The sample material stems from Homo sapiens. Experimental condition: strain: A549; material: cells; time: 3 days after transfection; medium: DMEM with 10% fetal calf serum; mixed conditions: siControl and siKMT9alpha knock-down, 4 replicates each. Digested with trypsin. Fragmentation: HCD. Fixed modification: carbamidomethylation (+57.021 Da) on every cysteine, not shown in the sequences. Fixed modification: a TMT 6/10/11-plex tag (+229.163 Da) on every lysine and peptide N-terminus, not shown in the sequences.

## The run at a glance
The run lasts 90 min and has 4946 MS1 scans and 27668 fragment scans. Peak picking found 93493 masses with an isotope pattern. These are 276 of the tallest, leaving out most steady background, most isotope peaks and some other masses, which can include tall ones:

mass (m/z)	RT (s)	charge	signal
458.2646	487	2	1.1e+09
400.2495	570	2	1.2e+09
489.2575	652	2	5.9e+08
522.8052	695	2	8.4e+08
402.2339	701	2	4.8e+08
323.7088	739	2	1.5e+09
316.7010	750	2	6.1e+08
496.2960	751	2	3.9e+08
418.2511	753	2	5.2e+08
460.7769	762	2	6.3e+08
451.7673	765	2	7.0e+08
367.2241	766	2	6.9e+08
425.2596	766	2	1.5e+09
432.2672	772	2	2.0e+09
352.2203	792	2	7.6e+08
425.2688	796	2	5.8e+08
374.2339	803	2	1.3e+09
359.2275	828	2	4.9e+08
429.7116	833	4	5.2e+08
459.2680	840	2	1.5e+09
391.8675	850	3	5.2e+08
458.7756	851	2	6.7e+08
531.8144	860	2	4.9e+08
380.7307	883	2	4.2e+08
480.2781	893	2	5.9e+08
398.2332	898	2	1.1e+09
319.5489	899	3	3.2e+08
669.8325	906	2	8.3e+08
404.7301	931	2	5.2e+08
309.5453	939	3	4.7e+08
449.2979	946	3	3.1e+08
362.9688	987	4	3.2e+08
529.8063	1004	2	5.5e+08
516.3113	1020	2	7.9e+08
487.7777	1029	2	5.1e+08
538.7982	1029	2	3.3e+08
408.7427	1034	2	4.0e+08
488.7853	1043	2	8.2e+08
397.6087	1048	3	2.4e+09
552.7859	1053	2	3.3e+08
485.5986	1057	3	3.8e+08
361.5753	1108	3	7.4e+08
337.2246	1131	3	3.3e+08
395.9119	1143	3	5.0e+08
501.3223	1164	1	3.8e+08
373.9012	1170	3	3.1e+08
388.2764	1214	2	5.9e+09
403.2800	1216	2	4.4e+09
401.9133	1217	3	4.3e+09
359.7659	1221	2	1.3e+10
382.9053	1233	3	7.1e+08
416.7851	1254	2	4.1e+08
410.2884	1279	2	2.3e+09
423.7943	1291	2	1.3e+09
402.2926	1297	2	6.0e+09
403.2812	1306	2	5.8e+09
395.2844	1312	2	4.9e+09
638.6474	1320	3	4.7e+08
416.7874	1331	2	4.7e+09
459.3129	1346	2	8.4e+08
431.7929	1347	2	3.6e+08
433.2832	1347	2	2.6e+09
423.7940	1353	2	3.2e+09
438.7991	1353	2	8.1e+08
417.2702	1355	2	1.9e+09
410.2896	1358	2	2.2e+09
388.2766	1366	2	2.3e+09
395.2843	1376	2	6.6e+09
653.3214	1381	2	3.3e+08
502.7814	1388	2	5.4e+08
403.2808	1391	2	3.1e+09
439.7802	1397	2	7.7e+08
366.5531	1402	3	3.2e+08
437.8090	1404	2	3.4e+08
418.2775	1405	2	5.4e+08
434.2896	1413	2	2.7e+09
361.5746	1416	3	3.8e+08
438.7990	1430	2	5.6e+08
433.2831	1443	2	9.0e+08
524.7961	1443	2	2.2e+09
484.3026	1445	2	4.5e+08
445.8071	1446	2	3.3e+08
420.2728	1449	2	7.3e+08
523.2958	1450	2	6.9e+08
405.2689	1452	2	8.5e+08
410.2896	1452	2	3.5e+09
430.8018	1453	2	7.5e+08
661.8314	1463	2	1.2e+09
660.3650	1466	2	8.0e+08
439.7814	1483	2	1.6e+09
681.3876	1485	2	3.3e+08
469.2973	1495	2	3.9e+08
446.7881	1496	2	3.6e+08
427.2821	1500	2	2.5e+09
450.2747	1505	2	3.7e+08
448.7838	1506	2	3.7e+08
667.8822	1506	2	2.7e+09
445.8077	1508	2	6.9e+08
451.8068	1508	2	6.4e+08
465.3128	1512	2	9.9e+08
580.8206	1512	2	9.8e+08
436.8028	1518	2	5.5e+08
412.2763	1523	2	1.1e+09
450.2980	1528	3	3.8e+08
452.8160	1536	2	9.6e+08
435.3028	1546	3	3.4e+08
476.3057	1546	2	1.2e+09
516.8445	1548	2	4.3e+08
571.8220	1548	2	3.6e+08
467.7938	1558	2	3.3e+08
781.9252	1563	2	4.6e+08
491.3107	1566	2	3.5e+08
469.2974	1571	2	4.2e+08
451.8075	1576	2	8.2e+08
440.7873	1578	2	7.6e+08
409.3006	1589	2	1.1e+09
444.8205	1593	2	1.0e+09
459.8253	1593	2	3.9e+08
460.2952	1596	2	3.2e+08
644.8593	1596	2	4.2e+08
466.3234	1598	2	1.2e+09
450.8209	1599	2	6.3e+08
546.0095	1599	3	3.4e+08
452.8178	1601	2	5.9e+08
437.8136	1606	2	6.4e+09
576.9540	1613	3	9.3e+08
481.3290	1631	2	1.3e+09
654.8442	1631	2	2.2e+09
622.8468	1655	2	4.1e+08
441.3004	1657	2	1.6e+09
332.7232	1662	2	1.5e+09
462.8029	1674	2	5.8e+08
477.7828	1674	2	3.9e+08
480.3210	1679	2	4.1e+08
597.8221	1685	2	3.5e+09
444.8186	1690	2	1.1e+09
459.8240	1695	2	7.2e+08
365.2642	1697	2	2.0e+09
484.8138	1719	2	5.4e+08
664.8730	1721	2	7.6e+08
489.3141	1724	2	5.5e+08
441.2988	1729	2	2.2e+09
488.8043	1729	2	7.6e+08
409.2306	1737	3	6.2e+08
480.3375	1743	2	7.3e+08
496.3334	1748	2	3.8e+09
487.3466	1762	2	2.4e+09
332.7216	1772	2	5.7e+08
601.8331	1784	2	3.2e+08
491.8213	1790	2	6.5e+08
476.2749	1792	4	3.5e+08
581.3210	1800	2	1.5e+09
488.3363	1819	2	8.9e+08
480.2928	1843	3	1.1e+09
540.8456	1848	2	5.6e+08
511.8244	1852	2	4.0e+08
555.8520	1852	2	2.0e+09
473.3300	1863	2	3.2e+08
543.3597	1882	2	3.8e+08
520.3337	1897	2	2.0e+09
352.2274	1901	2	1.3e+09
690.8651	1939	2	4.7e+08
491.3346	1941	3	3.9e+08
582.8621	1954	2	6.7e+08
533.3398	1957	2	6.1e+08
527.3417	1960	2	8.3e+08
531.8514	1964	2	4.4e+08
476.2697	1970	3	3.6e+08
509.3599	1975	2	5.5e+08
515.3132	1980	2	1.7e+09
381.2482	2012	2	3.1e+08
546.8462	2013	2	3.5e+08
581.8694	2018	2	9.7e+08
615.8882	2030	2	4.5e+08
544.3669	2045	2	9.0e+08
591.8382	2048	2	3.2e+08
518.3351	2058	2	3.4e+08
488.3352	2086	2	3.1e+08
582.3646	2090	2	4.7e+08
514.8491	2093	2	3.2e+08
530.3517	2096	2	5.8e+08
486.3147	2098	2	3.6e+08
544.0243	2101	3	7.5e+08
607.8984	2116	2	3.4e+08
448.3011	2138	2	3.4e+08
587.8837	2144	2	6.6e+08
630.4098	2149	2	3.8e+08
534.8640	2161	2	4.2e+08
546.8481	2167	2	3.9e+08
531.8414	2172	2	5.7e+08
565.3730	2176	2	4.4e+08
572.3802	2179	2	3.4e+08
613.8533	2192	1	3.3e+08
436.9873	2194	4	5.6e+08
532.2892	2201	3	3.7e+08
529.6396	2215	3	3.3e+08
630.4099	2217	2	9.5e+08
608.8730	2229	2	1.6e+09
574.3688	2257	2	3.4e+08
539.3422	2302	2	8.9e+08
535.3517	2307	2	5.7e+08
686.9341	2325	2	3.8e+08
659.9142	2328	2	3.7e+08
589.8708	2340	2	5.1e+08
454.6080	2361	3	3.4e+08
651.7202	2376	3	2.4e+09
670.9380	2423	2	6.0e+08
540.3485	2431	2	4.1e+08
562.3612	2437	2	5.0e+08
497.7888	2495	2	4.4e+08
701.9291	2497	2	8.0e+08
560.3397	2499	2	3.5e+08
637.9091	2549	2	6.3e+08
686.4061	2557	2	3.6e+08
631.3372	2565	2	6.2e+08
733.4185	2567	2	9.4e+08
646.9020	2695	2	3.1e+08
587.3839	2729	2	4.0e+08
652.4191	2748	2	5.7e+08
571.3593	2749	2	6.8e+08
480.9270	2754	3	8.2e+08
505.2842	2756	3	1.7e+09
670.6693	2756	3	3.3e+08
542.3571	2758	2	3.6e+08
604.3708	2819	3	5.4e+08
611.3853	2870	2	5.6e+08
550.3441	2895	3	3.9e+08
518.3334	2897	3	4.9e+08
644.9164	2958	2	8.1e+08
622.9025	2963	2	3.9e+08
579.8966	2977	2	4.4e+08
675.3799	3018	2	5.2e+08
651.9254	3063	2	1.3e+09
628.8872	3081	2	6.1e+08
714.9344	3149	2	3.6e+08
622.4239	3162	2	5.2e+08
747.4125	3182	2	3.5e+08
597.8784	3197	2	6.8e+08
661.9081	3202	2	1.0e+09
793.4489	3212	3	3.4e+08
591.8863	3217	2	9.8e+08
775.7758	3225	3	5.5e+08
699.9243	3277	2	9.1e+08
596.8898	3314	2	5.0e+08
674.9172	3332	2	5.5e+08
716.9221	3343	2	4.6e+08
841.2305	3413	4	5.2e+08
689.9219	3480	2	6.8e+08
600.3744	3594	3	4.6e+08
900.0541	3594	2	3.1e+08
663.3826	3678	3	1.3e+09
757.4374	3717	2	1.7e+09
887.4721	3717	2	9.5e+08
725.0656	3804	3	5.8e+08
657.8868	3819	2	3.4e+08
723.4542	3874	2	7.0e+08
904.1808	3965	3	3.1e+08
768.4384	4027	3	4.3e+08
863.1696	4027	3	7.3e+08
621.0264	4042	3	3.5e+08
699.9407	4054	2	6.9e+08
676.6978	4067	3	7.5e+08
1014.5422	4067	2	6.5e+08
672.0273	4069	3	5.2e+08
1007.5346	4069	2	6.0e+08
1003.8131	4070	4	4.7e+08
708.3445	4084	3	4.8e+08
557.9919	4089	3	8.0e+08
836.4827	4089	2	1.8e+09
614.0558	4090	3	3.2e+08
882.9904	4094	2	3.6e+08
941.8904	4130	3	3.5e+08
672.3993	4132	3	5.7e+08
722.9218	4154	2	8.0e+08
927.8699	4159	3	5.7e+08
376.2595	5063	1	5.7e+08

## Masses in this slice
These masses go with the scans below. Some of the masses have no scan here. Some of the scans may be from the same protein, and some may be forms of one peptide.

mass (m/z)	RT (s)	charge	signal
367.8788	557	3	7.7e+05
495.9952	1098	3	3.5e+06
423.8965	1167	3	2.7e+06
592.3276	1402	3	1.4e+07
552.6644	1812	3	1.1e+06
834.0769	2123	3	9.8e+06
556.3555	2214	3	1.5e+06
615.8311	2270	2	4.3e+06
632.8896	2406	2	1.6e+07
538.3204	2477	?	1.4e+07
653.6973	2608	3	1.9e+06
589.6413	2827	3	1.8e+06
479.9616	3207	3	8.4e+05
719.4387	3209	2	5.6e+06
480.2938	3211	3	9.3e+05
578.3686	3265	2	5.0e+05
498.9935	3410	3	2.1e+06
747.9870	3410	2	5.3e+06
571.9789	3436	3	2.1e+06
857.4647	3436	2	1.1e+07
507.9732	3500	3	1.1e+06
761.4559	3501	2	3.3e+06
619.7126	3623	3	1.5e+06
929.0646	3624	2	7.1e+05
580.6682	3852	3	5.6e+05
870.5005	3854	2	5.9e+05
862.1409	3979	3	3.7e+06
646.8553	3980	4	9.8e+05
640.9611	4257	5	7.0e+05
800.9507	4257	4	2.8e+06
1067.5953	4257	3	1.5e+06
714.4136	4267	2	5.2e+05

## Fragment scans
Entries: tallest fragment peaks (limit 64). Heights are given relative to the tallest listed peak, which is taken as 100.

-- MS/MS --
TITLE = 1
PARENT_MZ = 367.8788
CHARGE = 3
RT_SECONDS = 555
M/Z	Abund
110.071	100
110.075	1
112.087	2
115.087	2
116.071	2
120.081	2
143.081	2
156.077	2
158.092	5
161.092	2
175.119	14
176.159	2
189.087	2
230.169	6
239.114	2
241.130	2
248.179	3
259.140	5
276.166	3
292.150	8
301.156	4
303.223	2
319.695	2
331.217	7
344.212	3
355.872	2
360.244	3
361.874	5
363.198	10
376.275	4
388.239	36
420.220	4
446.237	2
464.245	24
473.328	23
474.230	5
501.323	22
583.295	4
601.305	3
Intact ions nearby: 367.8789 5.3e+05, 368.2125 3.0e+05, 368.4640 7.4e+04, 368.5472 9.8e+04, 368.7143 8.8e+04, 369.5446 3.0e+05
Proposed peptides:
1. TGIHTSTR: 99%
Source protein: U4/U6 small nuclear ribonucleoprotein Prp3 (PRPF3, O43395)
Fragment matches:
  110.071 imm H
  388.239 b2
  464.245 y4
  473.328 a3
  501.323 b3
  175.119 y1
  363.198 y3
  292.150 y5-H2O 2+
  331.217 b1
  230.169 intact tag
  361.874 precursor-H2O 3+
  259.140 y2-NH3
  158.092 y1-NH3
  583.295 y5-H2O
  301.156 y5 2+
  601.305 y5
  360.244 a2
  276.166 y2
  112.087 imm R-NH3
  239.114 HT internal
  446.237 y4-H2O
  161.092 TS-CO internal
  189.087 TS internal
  319.695 b4 2+
  303.223 a1

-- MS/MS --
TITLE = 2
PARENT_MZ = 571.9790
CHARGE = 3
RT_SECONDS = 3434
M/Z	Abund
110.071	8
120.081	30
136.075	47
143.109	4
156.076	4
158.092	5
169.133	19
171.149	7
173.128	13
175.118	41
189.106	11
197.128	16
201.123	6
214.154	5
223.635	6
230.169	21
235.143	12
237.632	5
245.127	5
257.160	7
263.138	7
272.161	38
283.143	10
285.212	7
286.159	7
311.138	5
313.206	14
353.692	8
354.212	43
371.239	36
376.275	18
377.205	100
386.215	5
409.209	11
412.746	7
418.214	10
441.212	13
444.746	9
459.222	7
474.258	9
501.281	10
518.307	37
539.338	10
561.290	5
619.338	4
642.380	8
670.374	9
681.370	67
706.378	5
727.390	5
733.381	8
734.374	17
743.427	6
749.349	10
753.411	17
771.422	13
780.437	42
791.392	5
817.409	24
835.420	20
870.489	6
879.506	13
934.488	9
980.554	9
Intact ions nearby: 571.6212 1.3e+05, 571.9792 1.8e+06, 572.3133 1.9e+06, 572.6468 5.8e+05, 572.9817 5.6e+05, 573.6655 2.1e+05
Proposed peptides:
1. M(ox)PPYTVVYFPVR: 99%
Source protein: Glutathione S-transferase P (GSTP1, P09211)
Fragment matches:
  377.205 b1
  681.370 y5
  136.075 imm Y
  354.212 y3-NH3
  780.437 y6
  175.118 y1
  518.307 y4
  371.239 y3
  120.081 imm F
  817.409 b5-H2O
  230.169 intact tag
  835.420 b5
  169.133 PV-CO internal
  734.374 b4
  197.128 PV internal
  771.422 b5-CH4SO
  879.506 y7
  173.128 TV-CO internal
  235.143 VY-CO internal
  283.143 YF-CO internal
  501.281 y4-NH3
  934.488 b6
  670.374 b4-CH4SO
  980.554 y8
  474.258 b2
  257.160 y2-NH3
  263.138 VY internal
  459.222 PPYT internal
  201.123 TV internal
  870.489 b6-CH4SO
  158.092 y1-NH3
  311.138 YF internal
  245.127 FP internal
  706.378 a4

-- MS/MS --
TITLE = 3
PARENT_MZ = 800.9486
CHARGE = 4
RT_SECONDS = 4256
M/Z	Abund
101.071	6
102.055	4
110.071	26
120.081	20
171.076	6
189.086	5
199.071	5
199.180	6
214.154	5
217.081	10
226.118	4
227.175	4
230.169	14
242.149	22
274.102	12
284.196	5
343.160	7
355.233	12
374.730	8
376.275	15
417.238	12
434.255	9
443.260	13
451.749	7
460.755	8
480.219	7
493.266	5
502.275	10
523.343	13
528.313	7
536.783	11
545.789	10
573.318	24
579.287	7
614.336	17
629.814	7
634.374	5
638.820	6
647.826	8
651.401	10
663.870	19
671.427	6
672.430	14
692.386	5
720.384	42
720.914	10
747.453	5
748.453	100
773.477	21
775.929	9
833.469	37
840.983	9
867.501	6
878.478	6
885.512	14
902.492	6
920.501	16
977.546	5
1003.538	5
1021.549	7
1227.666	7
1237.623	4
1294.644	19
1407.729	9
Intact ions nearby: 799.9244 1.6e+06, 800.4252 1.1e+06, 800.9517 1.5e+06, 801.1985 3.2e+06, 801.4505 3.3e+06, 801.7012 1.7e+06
Proposed peptides:
1. QSGAFLSTSEGLILQLVGDAVHPQFK: 99%
Source protein: Isochorismatase domain-containing protein 2 (ISOC2, Q96AB3)
Fragment matches:
  748.453 y4
  720.384 b5
  833.469 b6
  110.071 imm H
  573.318 b4
  242.149 LQ internal
  120.081 imm F
  663.870 y10 2+
  1294.644 b11
  614.336 y9 2+
  920.501 b7
  376.275 y1
  885.512 y5
  230.169 intact tag
  443.260 y5 2+
  523.343 y2
  355.233 ILQ internal
  274.102 SEG internal
  651.401 y3
  217.081 SE internal
  775.929 y12-NH3 2+
  840.983 y13 2+
  1407.729 b12
  374.730 y4 2+
  1021.549 b8
  1227.666 y9
  343.160 VGDA internal
  528.313 y7 2+
  902.492 b7-H2O
  101.071 imm Q
  171.076 ST-H2O internal
  199.180 LI-CO internal
  189.086 ST internal
  1003.538 b8-H2O
  692.386 a5
  284.196 GLI internal
  634.374 y3-NH3
  199.071 SE-H2O internal
  214.154 LQ-CO internal
  226.118 PQ internal
  1237.623 b10
  102.055 imm E
  227.175 LI internal

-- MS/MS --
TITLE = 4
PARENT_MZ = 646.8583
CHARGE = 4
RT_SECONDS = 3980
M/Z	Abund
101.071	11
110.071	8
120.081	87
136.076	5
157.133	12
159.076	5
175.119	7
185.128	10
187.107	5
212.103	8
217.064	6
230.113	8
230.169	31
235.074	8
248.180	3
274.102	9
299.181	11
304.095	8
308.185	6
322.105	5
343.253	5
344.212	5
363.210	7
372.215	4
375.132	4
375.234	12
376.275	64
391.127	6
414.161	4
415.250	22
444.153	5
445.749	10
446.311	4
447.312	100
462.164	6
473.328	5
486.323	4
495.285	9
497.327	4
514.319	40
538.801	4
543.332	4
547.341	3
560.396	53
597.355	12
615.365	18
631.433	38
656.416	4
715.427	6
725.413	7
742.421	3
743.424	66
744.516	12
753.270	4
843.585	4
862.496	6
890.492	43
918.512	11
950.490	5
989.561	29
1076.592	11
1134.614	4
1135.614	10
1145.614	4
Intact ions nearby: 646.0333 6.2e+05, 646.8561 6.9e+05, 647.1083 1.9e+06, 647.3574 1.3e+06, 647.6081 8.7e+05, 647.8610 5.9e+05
Proposed peptides:
1. NAVTQFVSSM(ox)SASADVLALAK: 99%
Source protein: Putative cytochrome b-c1 complex subunit Rieske-like protein 1 (UQCRFS1P1, P0C7P4) (or a close relative)
Fragment matches:
  447.312 y2
  120.081 imm F
  743.424 b5
  376.275 y1
  560.396 y3
  890.492 b6
  514.319 b3
  631.433 y4
  230.169 intact tag
  989.561 b7
  415.250 b2
  615.365 b4
  157.133 LA-CO internal
  744.516 y5
  597.355 b4-H2O
  101.071 imm Q
  1076.592 b8
  185.128 LA internal
  274.102 SAD internal
  235.074 SM(ox) internal
  230.113 TQ internal
  212.103 TQ-H2O internal
  304.095 SSM(ox)-H2O internal
  725.413 b5-H2O
  715.427 a5
  862.496 a6
  217.064 SM(ox)-H2O internal
  344.212 b1
  322.105 SSM(ox) internal
  187.107 VS internal
  159.076 SA internal
  486.323 a3
  843.585 y6
  1145.614 b9-H2O

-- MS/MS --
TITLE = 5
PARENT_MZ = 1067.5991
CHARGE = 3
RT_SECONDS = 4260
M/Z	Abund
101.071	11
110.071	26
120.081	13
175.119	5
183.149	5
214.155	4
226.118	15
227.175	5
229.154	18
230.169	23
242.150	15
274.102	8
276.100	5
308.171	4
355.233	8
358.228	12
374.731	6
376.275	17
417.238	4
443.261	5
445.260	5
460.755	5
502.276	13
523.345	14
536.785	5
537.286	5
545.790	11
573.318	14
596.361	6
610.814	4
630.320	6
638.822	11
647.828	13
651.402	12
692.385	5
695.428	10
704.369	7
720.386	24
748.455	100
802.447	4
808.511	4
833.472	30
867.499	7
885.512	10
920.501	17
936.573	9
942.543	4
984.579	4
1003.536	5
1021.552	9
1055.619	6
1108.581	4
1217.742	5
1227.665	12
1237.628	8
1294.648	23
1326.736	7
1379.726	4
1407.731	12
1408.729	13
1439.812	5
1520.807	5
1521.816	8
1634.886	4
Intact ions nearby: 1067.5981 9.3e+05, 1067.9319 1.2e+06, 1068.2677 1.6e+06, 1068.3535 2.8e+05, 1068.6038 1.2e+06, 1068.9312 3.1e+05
Same neutral mass as scan 3, in a different charge state and at about the same time. Recurring here: that scan's y1, y2, y3, y4, y4 2+, y5, y5 2+ and y9.
Proposed peptides:
1. QSGAFLSTSEGLILQLVGDAVHPQFK: 99%
Source protein: Isochorismatase domain-containing protein 2 (ISOC2, Q96AB3)
Fragment matches:
  748.455 y4
  833.472 b6
  110.071 imm H
  720.386 b5
  230.169 intact tag
  1294.648 b11
  376.275 y1
  920.501 b7
  242.150 LQ internal
  226.118 PQ internal
  573.318 b4
  523.345 y2
  1408.729 b12 isotope
  120.081 imm F
  1407.731 b12
  358.228 b1
  1227.665 y9
  651.402 y3
  101.071 imm Q
  885.512 y5
  1021.552 b8
  1237.628 b10
  274.102 SEG internal
  355.233 ILQ internal
  1521.816 b13 isotope
  1326.736 y10
  1055.619 y7
  374.731 y4 2+
  445.260 b2
  1439.812 y11
  1520.807 b13
  443.261 y5 2+
  1003.536 b8-H2O
  227.175 LI internal
  1379.726 a12
  214.155 LQ-CO internal
  308.171 AVH internal
  984.579 y6
  1108.581 b9

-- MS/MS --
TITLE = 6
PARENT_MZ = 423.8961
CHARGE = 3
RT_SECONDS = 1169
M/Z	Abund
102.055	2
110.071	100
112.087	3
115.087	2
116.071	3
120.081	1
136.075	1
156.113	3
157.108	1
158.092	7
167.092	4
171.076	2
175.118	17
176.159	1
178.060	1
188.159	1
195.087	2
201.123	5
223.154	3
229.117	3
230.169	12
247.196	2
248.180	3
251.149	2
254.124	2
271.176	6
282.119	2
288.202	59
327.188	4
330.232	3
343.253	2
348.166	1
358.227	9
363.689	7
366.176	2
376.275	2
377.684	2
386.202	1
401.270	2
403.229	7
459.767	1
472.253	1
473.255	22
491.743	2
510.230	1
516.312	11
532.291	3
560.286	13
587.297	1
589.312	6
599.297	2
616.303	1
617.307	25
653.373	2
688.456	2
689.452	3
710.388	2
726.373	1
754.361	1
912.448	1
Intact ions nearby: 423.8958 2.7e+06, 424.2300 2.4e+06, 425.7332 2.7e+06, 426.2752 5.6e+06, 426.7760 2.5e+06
Proposed peptides:
1. QDSGHLDLR: 99%
Source protein: N(6)-adenosine-methyltransferase catalytic subunit METTL3 (METTL3, Q86U44)
Fragment matches:
  110.071 imm H
  288.202 y2
  617.307 b4
  473.255 b2
  175.118 y1
  560.286 b3
  230.169 intact tag
  516.312 y4
  358.227 b1
  403.229 y3
  158.092 y1-NH3
  271.176 y2-NH3
  589.312 a4
  201.123 LD-CO internal
  167.092 GH-CO internal
  327.188 y5 2+
  330.232 a1
  532.291 a3
  112.087 imm R-NH3
  223.154 HL-CO internal
  229.117 LD internal
  491.743 b7 2+
  251.149 HL internal
  366.176 HLD internal
  195.087 GH internal
  377.684 b5 2+
  653.373 y5
  599.297 b4-H2O
  710.388 y6
  282.119 SGH internal
  754.361 b5
  912.448 y8
  386.202 y3-NH3
  726.373 a5
  157.108 y1-H2O

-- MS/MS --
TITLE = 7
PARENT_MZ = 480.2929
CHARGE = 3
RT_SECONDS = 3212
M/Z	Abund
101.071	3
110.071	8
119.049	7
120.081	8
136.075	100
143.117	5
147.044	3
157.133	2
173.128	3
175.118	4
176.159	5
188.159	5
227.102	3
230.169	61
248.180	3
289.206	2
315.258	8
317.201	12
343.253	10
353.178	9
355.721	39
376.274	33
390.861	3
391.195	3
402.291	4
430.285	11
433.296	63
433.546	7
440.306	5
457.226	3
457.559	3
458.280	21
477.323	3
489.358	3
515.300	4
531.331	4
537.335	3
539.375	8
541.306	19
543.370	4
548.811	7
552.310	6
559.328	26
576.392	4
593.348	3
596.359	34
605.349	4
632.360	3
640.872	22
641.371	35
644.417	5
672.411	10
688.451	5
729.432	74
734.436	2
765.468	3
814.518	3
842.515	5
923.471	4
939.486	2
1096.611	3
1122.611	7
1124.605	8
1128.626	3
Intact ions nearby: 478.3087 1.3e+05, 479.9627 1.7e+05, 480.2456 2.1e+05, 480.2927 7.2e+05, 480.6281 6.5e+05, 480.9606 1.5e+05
Proposed peptides:
1. IDTLGIYGK isolated at M+1: 90%
Source protein: Galectin-8 (LGALS8, O00214)
Fragment matches:
  136.075 imm Y
  729.432 b5
  433.296 y2
  230.169 intact tag
  596.359 y3
  376.274 y1
  559.328 b3
  458.280 b2
  430.285 a2
  672.411 b4
  343.253 b1
  315.258 a1
  644.417 a4
  842.515 b6
  531.331 a3
  391.195 GIYG internal
  814.518 a6

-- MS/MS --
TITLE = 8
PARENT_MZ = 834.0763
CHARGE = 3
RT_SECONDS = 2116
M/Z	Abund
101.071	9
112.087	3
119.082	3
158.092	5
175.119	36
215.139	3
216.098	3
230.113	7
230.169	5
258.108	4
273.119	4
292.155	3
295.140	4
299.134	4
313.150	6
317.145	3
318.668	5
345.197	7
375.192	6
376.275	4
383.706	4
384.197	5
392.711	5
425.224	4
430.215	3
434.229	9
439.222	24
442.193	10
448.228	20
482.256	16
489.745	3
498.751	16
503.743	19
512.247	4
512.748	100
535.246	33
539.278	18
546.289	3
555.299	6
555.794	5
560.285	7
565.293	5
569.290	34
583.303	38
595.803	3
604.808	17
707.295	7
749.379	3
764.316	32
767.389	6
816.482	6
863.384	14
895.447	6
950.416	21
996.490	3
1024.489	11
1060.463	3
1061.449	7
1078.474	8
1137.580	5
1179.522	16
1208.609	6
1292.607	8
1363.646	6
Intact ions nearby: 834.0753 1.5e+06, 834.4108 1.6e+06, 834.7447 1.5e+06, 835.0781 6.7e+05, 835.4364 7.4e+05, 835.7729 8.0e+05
Proposed peptides:
1. DHTPSQELALTQSVGGDSSADR: 99%
Source protein: N(6)-adenosine-methyltransferase catalytic subunit METTL3 (METTL3, Q86U44)
Fragment matches:
  512.748 b7 2+
  583.303 b3
  175.119 y1
  569.290 b8 2+
  535.246 y5
  764.316 y8
  439.222 b6-H2O 2+
  950.416 y10
  448.228 b6 2+
  503.743 b7-H2O 2+
  604.808 b9 2+
  1179.522 y12
  482.256 b2
  863.384 y9
  1024.489 b7
  442.193 PSQE internal
  101.071 imm Q
  1292.607 y13
  1078.474 y11
  345.197 b1
  1061.449 y11-NH3
  707.295 y7
  560.285 b8-H2O 2+
  230.113 TQ internal
  895.447 b6
  767.389 b5
  313.150 PSQ internal
  1208.609 b9
  375.192 b5-H2O 2+
  1363.646 y14
  384.197 b5 2+
  230.169 intact tag
  1137.580 b8
  158.092 y1-NH3
  565.293 b3-H2O
  299.134 TQS-H2O internal
  273.119 y2-NH3
  295.140 PSQ-H2O internal
  258.108 QE internal
  595.803 b9-H2O 2+
  215.139 LT internal
  112.087 imm R-NH3
  1060.463 y11-H2O
  292.155 b3 2+
  216.098 y4-NH3 2+
  749.379 b5-H2O
  996.490 a7
  317.145 TQS internal

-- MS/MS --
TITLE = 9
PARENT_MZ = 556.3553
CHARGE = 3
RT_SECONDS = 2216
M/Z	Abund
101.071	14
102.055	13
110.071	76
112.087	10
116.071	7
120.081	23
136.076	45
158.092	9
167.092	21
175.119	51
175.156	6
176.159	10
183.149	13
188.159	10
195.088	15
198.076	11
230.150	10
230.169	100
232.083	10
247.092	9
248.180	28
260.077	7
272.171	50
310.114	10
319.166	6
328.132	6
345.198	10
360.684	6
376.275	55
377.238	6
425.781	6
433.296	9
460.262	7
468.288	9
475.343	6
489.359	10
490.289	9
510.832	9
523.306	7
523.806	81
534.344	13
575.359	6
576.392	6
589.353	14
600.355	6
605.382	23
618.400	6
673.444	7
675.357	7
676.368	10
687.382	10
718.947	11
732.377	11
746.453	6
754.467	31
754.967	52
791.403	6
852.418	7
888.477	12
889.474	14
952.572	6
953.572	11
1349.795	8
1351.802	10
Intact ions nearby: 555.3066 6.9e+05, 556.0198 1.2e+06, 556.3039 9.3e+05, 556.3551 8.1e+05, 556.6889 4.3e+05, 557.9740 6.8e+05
Proposed peptides:
1. KYQGLEIK isolated at M+1: 60%
Source protein: Targeting protein for Xklp2 (TPX2, Q9ULW0), if the peptide is right
Fragment matches:
  230.169 intact tag
  376.275 y1
  136.076 imm Y
  101.071 imm Q
  589.353 b6 2+
  102.055 imm E
  489.359 y2
  468.288 b4 2+
  618.400 y3

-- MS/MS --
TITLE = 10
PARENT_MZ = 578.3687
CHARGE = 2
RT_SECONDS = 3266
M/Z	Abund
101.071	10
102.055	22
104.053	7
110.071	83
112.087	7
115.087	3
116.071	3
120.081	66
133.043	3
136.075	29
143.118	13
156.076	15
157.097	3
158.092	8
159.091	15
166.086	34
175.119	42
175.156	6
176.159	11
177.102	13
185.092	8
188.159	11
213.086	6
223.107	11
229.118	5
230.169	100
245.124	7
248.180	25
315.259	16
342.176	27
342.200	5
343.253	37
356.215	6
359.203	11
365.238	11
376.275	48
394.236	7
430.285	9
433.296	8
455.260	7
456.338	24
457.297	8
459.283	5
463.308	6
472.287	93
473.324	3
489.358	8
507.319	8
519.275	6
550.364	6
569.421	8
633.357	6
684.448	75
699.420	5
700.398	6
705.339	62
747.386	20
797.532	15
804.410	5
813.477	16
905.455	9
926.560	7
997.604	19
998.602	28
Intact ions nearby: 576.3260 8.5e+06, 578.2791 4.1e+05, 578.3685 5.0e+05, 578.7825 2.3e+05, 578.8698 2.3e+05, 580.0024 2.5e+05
Proposed peptides:
1. LIIDLPSR: 98%
Source protein: DNA replication ATP-dependent helicase/nuclease DNA2 (DNA2, P51530)
Fragment matches:
  230.169 intact tag
  472.287 y4
  684.448 b4
  175.119 y1
  343.253 b1
  342.176 y3-NH3
  456.338 b2
  315.259 a1
  813.477 y7
  797.532 b5
  359.203 y3
  158.092 y1-NH3
  569.421 b3
  112.087 imm R-NH3
  455.260 y4-NH3
  245.124 y2-NH3
  700.398 y6
  342.200 IID internal

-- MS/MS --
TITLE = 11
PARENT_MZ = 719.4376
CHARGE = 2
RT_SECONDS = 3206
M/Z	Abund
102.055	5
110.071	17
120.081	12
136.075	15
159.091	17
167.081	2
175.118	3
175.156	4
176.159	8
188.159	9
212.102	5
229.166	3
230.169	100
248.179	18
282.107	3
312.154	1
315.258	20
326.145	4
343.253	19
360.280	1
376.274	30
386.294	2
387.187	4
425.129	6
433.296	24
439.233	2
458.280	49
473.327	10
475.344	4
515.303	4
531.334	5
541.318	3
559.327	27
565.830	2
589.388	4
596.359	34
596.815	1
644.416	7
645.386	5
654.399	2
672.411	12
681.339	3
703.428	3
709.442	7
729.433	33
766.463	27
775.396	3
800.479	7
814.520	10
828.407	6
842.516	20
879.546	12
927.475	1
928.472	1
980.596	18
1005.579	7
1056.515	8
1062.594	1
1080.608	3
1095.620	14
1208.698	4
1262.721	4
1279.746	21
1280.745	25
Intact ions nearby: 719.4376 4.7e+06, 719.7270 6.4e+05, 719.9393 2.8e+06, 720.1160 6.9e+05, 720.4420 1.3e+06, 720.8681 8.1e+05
Proposed peptides:
1. IDTLGIYGK: 99%
Source protein: Galectin-8 (LGALS8, O00214)
Fragment matches:
  230.169 intact tag
  458.280 b2
  596.359 y3
  729.433 b5
  376.274 y1
  559.327 b3
  766.463 y5
  433.296 y2
  842.516 b6
  315.258 a1
  343.253 b1
  980.596 y7
  136.075 imm Y
  1095.620 y8
  672.411 b4
  879.546 y6
  814.520 a6
  709.442 y4
  1005.579 b7
  644.416 a4
  531.334 a3
  387.187 DTLG internal
  541.318 b3-H2O
  654.399 b4-H2O
  1062.594 b8

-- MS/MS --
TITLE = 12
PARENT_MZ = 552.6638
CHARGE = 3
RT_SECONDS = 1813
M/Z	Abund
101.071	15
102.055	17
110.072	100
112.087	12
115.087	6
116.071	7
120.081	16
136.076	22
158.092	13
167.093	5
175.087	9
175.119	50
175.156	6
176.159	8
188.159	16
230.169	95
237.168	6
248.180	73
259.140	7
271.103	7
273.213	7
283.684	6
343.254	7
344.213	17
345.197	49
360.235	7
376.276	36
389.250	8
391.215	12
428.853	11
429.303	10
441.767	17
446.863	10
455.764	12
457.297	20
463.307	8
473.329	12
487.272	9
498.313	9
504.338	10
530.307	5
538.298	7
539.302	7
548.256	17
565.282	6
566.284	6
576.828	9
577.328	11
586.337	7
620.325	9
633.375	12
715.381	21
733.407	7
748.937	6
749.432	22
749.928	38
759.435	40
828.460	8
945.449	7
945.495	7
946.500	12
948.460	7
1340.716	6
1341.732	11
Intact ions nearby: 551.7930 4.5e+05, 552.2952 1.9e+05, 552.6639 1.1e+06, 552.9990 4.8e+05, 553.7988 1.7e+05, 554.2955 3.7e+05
Proposed peptides:
1. KCYLEQK: 90%
Source protein: Lanosterol 14-alpha demethylase (CYP51A1, Q16850)
Fragment matches:
  230.169 intact tag
  376.276 y1
  136.076 imm Y
  102.055 imm E
  101.071 imm Q
  633.375 y3
  455.764 b3 2+
  577.328 b5 2+ isotope
  504.338 y2
  576.828 b5 2+

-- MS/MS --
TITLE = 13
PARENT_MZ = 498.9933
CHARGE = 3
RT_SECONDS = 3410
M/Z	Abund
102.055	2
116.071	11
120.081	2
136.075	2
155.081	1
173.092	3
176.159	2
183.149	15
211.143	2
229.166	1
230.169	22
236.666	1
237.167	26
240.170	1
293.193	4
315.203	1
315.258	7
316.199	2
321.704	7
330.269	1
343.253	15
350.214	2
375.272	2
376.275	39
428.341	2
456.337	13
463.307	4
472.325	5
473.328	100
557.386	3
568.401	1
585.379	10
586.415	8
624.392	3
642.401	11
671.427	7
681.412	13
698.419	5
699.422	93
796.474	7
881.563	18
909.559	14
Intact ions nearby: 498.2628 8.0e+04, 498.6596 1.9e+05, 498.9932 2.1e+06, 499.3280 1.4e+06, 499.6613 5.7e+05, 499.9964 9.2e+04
Proposed peptides:
1. ILEGGPILPK: 99%
Source protein: Targeting protein for Xklp2 (TPX2, Q9ULW0)
Fragment matches:
  473.328 y2
  699.422 b5
  376.275 y1
  237.167 y2 2+
  230.169 intact tag
  881.563 a7
  343.253 b1
  183.149 PI-CO internal
  909.559 b7
  456.337 b2
  681.412 b5-H2O
  642.401 b4
  585.379 b3
  586.415 y3
  671.427 a5
  796.474 b6
  315.258 a1
  624.392 b4-H2O
  557.386 a3
  211.143 PI internal
  102.055 imm E
  428.341 a2
  155.081 GP internal
  568.401 y3-H2O

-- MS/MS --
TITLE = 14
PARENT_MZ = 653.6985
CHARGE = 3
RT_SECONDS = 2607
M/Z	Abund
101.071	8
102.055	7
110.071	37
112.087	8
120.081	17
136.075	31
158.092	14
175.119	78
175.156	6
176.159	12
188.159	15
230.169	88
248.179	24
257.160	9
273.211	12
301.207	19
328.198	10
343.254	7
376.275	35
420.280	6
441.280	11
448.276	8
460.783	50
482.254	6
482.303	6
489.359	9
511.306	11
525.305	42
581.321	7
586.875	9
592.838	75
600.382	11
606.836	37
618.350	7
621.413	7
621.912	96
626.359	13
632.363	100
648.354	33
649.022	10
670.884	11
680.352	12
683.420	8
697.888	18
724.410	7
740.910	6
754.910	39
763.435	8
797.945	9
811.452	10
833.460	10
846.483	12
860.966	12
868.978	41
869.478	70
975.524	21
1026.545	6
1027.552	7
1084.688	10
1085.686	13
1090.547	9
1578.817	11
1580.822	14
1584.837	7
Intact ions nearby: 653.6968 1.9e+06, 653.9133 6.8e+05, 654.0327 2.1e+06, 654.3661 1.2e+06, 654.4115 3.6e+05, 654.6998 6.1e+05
Proposed peptides:
1. AFKDEYM(ox)VNLVR: 99%
Source protein: Large ribosomal subunit protein mL39 (MRPL39, Q9NYK5)
Fragment matches:
  632.363 precursor-CH4SO 3+
  230.169 intact tag
  175.119 y1
  460.783 b4 2+
  525.305 b5 2+
  606.836 b6 2+
  136.075 imm Y
  975.524 y8-CH4SO
  301.207 b1
  120.081 imm F
  158.092 y1-NH3
  846.483 y7-CH4SO
  273.211 a1
  680.352 b7 2+
  600.382 y5
  257.160 y2-NH3
  1090.547 y9-CH4SO
  448.276 b2
  683.420 y6-CH4SO
  112.087 imm R-NH3
  102.055 imm E
  420.280 a2

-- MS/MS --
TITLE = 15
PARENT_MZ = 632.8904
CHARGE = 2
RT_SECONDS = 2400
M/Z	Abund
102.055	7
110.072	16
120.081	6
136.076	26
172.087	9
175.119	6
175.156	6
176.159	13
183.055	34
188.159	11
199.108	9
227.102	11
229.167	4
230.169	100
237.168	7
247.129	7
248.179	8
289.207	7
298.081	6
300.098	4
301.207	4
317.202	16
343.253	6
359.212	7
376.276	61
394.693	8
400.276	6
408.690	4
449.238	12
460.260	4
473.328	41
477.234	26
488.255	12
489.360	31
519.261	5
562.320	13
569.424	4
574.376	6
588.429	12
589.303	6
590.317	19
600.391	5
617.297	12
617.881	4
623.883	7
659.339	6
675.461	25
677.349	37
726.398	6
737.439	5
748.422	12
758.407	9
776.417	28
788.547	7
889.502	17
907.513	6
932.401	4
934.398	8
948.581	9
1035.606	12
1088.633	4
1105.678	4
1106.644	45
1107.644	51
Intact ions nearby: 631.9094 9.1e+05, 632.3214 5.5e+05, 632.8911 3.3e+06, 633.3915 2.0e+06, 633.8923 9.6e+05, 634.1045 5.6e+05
Proposed peptides:
1. SCISVLK: 50%
2. SCISVIK: 50%
The I/L forms fit the peaks equally well.
Source protein: Nuclear factor interleukin-3-regulated protein (NFIL3, Q16649) (or a close relative)
Fragment matches (best match):
  230.169 intact tag
  376.276 y1
  677.349 b4
  489.360 y2
  776.417 b5
  477.234 b2
  675.461 y4
  590.317 b3
  889.502 b6
  317.202 b1
  562.320 a3
  748.422 a5
  449.238 a2
  588.429 y3
  758.407 b5-H2O
  948.581 y6
  788.547 y5
  289.207 a1
  623.883 precursor-H2O 2+
  659.339 b4-H2O

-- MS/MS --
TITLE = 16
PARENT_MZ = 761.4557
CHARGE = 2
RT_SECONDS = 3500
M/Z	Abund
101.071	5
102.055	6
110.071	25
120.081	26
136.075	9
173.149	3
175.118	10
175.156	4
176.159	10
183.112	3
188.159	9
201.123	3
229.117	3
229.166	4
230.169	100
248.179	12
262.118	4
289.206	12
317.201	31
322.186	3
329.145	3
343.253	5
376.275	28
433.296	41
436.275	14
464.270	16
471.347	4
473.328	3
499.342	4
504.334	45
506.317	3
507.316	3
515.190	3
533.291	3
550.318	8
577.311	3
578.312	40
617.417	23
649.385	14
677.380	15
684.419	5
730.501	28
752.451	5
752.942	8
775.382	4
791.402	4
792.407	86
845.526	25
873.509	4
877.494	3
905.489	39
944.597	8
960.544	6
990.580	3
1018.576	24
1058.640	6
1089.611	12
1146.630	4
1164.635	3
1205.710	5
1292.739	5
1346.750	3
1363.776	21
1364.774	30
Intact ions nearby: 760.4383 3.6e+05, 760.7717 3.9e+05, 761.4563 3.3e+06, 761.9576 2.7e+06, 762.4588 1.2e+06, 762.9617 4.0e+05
Proposed peptides:
1. SFNVDLLAGK: 99%
Source protein: Galectin-8 (LGALS8, O00214)
Fragment matches:
  230.169 intact tag
  792.407 b5
  504.334 y3
  433.296 y2
  578.312 b3
  905.489 b6
  317.201 b1
  730.501 y5
  376.275 y1
  120.081 imm F
  845.526 y6
  1018.576 b7
  617.417 y4
  464.270 b2
  677.380 b4
  649.385 a4
  436.275 a2
  1089.611 b8
  289.206 a1
  752.942 precursor-NH3 2+
  550.318 a3
  944.597 y7
  1058.640 y8
  752.451 precursor-H2O 2+
  1205.710 y9
  1146.630 b9
  262.118 FN internal
  775.382 b5-NH3
  329.145 NVD internal
  229.117 DL internal
  877.494 a6
  201.123 DL-CO internal
  990.580 a7

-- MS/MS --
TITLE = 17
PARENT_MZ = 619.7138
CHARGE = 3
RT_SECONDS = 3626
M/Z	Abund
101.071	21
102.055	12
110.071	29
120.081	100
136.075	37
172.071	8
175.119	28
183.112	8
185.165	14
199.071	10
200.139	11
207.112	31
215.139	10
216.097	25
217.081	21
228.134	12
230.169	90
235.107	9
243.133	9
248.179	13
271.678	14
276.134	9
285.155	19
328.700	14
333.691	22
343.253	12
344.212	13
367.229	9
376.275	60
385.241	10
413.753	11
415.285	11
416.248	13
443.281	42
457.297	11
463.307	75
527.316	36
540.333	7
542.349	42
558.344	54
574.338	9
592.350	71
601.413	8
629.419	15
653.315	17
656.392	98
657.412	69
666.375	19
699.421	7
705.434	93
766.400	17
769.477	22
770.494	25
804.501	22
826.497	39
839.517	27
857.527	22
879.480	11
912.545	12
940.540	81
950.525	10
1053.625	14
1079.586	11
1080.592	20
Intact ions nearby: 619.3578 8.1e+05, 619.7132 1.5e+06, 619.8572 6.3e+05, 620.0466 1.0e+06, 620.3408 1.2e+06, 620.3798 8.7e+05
Proposed peptides:
1. NVVNLGNLVIESK: 99%
Source protein: E3 ubiquitin-protein ligase TRIM33 (TRIM33, Q9UPN9)
Fragment matches:
  656.392 b4
  705.434 y4
  230.169 intact tag
  940.540 b7
  463.307 y2
  592.350 y3
  376.275 y1
  542.349 b3
  443.281 b2
  826.497 b6
  769.477 b5
  804.501 y5
  217.081 ES internal
  285.155 NLG internal
  1053.625 b8
  344.212 b1
  228.134 NL internal
  102.055 imm E
  912.545 a7
  200.139 NL-CO internal
  415.285 a2
  199.071 ES-H2O internal
  215.139 IE-CO internal
  243.133 IE internal
  574.338 y3-H2O
  172.071 GN internal

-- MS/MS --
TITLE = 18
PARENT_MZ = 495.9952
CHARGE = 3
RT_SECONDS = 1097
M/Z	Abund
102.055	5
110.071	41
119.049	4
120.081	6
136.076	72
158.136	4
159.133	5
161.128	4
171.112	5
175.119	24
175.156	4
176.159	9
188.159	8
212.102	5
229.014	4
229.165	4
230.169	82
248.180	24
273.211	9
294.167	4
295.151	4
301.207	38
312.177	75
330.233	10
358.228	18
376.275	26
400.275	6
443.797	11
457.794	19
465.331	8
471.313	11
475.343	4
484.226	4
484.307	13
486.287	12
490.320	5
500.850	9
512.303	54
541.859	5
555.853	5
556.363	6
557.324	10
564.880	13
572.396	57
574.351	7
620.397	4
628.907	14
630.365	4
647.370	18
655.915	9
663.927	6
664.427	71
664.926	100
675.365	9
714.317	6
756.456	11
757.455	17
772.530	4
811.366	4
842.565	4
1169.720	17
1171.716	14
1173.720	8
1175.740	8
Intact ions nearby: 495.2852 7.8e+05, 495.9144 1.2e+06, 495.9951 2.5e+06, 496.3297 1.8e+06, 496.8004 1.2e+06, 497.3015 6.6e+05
Proposed peptides:
1. QQAKPVK: 99%
Source protein: Hepatoma-derived growth factor-related protein 2 (HDGFL2, Q7Z4V5)
Fragment matches:
  230.169 intact tag
  572.396 y3
  376.275 y1
  457.794 b4 2+
  358.228 b1
  564.880 y6 2+
  486.287 b2
  557.324 b3
  330.233 a1
  500.850 y5 2+
  465.331 y4 2+
  556.363 y6-NH3 2+
  555.853 b6 2+
  490.320 precursor-NH3 3+
  475.343 y2

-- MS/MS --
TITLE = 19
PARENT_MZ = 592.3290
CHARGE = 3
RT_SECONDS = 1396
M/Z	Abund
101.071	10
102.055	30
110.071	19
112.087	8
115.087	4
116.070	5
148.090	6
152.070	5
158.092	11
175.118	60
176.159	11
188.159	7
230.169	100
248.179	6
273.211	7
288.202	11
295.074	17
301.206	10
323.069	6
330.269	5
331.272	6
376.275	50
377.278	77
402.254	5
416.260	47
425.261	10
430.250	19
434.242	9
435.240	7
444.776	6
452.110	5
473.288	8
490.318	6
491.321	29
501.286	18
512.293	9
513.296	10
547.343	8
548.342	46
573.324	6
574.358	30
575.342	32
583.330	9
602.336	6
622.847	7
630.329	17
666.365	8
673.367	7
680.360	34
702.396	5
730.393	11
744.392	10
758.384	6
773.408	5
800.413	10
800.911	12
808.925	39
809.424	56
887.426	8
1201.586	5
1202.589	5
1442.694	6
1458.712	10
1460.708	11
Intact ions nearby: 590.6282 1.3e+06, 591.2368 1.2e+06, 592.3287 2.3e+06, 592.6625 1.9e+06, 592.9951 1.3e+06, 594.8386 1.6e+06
Proposed peptides:
1. AEAEQEKDQLR: 99%
Source protein: Optineurin (OPTN, Q96CV9)
Fragment matches:
  230.169 intact tag
  175.118 y1
  416.260 y3
  680.360 b8 2+
  102.055 imm E
  430.250 b2
  501.286 b3
  630.329 b4
  288.202 y2
  730.393 a5
  158.092 y1-NH3
  301.206 b1
  101.071 imm Q
  744.392 b9 2+
  887.426 b6
  112.087 imm R-NH3
  473.288 a3
  673.367 y9 2+
  622.847 b7 2+
  273.211 a1
  573.324 y7 2+
  758.384 b5
  602.336 a4
  444.776 y5 2+
  402.254 a2

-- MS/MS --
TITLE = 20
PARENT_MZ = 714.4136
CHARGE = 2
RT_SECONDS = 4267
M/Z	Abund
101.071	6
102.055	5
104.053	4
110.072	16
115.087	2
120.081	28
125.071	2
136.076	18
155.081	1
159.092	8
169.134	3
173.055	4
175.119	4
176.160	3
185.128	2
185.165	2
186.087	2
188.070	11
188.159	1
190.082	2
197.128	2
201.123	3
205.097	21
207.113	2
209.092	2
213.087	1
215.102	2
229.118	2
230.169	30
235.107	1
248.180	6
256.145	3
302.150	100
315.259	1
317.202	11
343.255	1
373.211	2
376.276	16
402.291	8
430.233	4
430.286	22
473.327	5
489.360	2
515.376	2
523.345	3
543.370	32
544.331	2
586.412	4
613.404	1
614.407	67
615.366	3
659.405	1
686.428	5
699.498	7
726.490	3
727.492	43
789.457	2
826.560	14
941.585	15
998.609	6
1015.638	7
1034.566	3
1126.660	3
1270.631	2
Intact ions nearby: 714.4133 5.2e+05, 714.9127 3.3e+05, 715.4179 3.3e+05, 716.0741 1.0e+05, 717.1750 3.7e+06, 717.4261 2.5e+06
Proposed peptides:
1. SILALVDGQPW: 90%
Source protein: Large ribosomal subunit protein mL39 (MRPL39, Q9NYK5)
Fragment matches:
  302.150 y2
  614.407 b4
  727.492 b5
  543.370 b3
  230.169 intact tag
  430.286 b2
  205.097 y1
  941.585 b7
  826.560 b6
  317.202 b1
  159.092 imm W
  402.291 a2
  699.498 a5
  101.071 imm Q
  998.609 b8
  173.055 DG internal
  586.412 a4
  1126.660 b9
  515.376 a3
  185.128 LA internal
  186.087 GQ internal
  215.102 VD internal

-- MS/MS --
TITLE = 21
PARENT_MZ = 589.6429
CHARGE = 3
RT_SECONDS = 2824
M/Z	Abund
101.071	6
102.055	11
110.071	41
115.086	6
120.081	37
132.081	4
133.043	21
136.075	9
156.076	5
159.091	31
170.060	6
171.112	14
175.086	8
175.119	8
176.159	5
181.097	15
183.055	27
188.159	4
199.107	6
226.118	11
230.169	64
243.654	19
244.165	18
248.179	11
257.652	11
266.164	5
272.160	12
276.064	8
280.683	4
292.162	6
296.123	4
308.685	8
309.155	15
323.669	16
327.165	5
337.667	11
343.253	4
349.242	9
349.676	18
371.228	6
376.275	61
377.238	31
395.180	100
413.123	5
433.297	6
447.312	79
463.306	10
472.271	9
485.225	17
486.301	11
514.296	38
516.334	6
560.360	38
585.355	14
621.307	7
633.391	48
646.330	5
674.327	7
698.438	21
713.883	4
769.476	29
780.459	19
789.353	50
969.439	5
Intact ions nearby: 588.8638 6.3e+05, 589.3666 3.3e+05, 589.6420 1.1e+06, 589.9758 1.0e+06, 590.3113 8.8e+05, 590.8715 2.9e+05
Proposed peptides:
1. FHCDPTFWAK: 99%
Source protein: E3 ubiquitin-protein ligase TRIM33 (TRIM33, Q9UPN9)
Fragment matches:
  395.180 b4 2+
  447.312 y2
  230.169 intact tag
  376.275 y1
  789.353 b4
  633.391 y3
  110.071 imm H
  514.296 b2
  120.081 imm F
  377.238 b1
  159.091 imm W
  133.043 imm C(cam)
  780.459 y4
  485.225 b6-H2O 2+
  181.097 PT-H2O internal
  171.112 PT-CO internal
  486.301 a2
  257.652 b2 2+
  337.667 b3 2+
  349.242 a1
  276.064 CD internal
  308.685 y3-NH3 2+
  674.327 b3
  199.107 PT internal
  413.123 HCD internal
  646.330 a3
  969.439 b6-H2O

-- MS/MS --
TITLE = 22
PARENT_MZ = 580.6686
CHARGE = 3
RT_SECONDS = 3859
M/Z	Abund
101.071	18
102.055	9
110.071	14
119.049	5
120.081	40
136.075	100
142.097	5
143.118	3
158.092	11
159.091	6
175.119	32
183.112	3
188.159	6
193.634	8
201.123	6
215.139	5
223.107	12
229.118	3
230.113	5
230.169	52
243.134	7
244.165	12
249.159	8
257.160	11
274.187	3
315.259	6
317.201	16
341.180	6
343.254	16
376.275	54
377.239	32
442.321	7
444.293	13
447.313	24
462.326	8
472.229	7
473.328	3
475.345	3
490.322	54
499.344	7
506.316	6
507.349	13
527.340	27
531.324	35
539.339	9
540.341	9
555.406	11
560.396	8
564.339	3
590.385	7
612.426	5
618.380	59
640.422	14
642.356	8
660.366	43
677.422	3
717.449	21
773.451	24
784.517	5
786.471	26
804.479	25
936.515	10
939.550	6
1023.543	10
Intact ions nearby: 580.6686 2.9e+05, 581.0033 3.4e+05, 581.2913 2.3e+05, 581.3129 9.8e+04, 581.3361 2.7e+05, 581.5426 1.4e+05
Proposed peptides:
1. FIQVSYLESGIVR: 99%
Source protein: Unconventional myosin-IXb (MYO9B, Q13459)
Fragment matches:
  136.075 imm Y
  618.380 b3
  490.322 b2
  230.169 intact tag
  660.366 y6
  120.081 imm F
  531.324 y5
  175.119 y1
  377.239 b1
  786.471 b5-H2O
  804.479 b5
  773.451 y7
  717.449 b4
  101.071 imm Q
  444.293 y4
  257.160 y2-NH3
  158.092 y1-NH3
  936.515 y8
  1023.543 y9
  102.055 imm E
  642.356 y6-H2O
  462.326 a2
  243.134 LE internal
  590.385 a3
  215.139 LE-CO internal
  274.187 y2

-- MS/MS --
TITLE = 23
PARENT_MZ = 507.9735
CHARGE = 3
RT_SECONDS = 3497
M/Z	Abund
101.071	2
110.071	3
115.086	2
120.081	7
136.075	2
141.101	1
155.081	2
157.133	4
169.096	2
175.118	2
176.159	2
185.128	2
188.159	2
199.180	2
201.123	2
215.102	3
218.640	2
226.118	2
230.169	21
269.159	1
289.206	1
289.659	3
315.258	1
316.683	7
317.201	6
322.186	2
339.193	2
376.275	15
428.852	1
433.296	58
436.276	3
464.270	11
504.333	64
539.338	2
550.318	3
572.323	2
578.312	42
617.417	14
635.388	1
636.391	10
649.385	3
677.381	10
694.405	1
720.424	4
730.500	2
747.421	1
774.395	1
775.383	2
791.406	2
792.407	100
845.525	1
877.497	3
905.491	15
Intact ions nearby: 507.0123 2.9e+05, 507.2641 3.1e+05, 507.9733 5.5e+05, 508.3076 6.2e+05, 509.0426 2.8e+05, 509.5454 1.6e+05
Same neutral mass as scan 16, at another charge and at about the same time. Recurring here: scan 16's b5, b6, y1, y2, y3, y4, y5 and y6.
Proposed peptides:
1. SFNVDLLAGK: 99%
Source protein: Galectin-8 (LGALS8, O00214)
Fragment matches:
  792.407 b5
  504.333 y3
  433.296 y2
  578.312 b3
  230.169 intact tag
  905.491 b6
  376.275 y1
  617.417 y4
  464.270 b2
  677.381 b4
  120.081 imm F
  317.201 b1
  157.133 LA-CO internal
  550.318 a3
  877.497 a6
  649.385 a4
  215.102 VD internal
  436.276 a2
  185.128 LA internal
  730.500 y5
  775.383 b5-NH3
  774.395 b5-H2O
  289.206 a1
  845.525 y6

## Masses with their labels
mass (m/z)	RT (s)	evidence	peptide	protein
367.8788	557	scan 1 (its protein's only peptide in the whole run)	TGIHTSTR	PRPF3 (rests on one peptide)
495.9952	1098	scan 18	QQAKPVK	HDGFL2
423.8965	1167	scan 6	QDSGHLDLR	METTL3
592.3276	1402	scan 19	AEAEQEKDQLR	OPTN
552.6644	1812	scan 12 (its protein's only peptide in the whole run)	KCYLEQK	CYP51A1 (rests on one peptide)
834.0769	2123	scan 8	DHTPSQELALTQSVGGDSSADR	METTL3
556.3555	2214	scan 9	KYQGLEIK isolated at M+1 (uncertain)	TPX2, if the peptide is right
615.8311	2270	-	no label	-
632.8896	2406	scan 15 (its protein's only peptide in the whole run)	SCISVLK (I or L uncertain)	NFIL3 (or a close relative) (rests on one peptide)
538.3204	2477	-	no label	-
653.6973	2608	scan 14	AFKDEYM(ox)VNLVR	MRPL39
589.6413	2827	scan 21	FHCDPTFWAK	TRIM33
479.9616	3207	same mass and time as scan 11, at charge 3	IDTLGIYGK	LGALS8
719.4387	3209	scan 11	IDTLGIYGK	LGALS8
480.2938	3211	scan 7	IDTLGIYGK isolated at M+1	LGALS8
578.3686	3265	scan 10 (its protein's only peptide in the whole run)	LIIDLPSR	DNA2 (rests on one peptide)
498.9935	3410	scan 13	ILEGGPILPK	TPX2
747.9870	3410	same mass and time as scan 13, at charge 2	ILEGGPILPK	TPX2
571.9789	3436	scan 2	M(ox)PPYTVVYFPVR	GSTP1
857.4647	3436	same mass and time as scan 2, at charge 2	M(ox)PPYTVVYFPVR	GSTP1
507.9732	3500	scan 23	SFNVDLLAGK	LGALS8
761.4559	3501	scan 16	SFNVDLLAGK	LGALS8
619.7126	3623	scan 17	NVVNLGNLVIESK	TRIM33
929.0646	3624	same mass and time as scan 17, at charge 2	NVVNLGNLVIESK	TRIM33
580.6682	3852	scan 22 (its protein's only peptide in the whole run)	FIQVSYLESGIVR	MYO9B (rests on one peptide)
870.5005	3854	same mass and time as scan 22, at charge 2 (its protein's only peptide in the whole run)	FIQVSYLESGIVR	MYO9B (rests on one peptide)
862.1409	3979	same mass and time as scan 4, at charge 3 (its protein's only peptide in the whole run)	NAVTQFVSSM(ox)SASADVLALAK	UQCRFS1P1 (or a close relative) (rests on one peptide)
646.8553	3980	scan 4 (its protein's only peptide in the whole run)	NAVTQFVSSM(ox)SASADVLALAK	UQCRFS1P1 (or a close relative) (rests on one peptide)
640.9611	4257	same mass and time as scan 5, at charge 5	QSGAFLSTSEGLILQLVGDAVHPQFK	ISOC2
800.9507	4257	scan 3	QSGAFLSTSEGLILQLVGDAVHPQFK	ISOC2
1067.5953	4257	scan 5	QSGAFLSTSEGLILQLVGDAVHPQFK	ISOC2
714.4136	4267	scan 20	SILALVDGQPW	MRPL39

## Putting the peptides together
- Scans 6 and 8: 2 peptides of N(6)-adenosine-methyltransferase catalytic subunit METTL3 (METTL3, Q86U44). These scans cover residues 28-36 and 346-367 of its 580 residues.
- Scans 7, 11, 16 and 23: 2 peptides of Galectin-8 (LGALS8, O00214). These scans cover residues 135-143 and 213-222 of its 317 residues.
- Scans 14 and 20: 2 peptides of Large ribosomal subunit protein mL39 (MRPL39, Q9NYK5). These scans cover residues 103-113 and 157-168 of its 338 residues.
- Scans 17 and 21: 2 peptides of E3 ubiquitin-protein ligase TRIM33 (TRIM33, Q9UPN9). These scans cover residues 459-481 of its 1127 residues.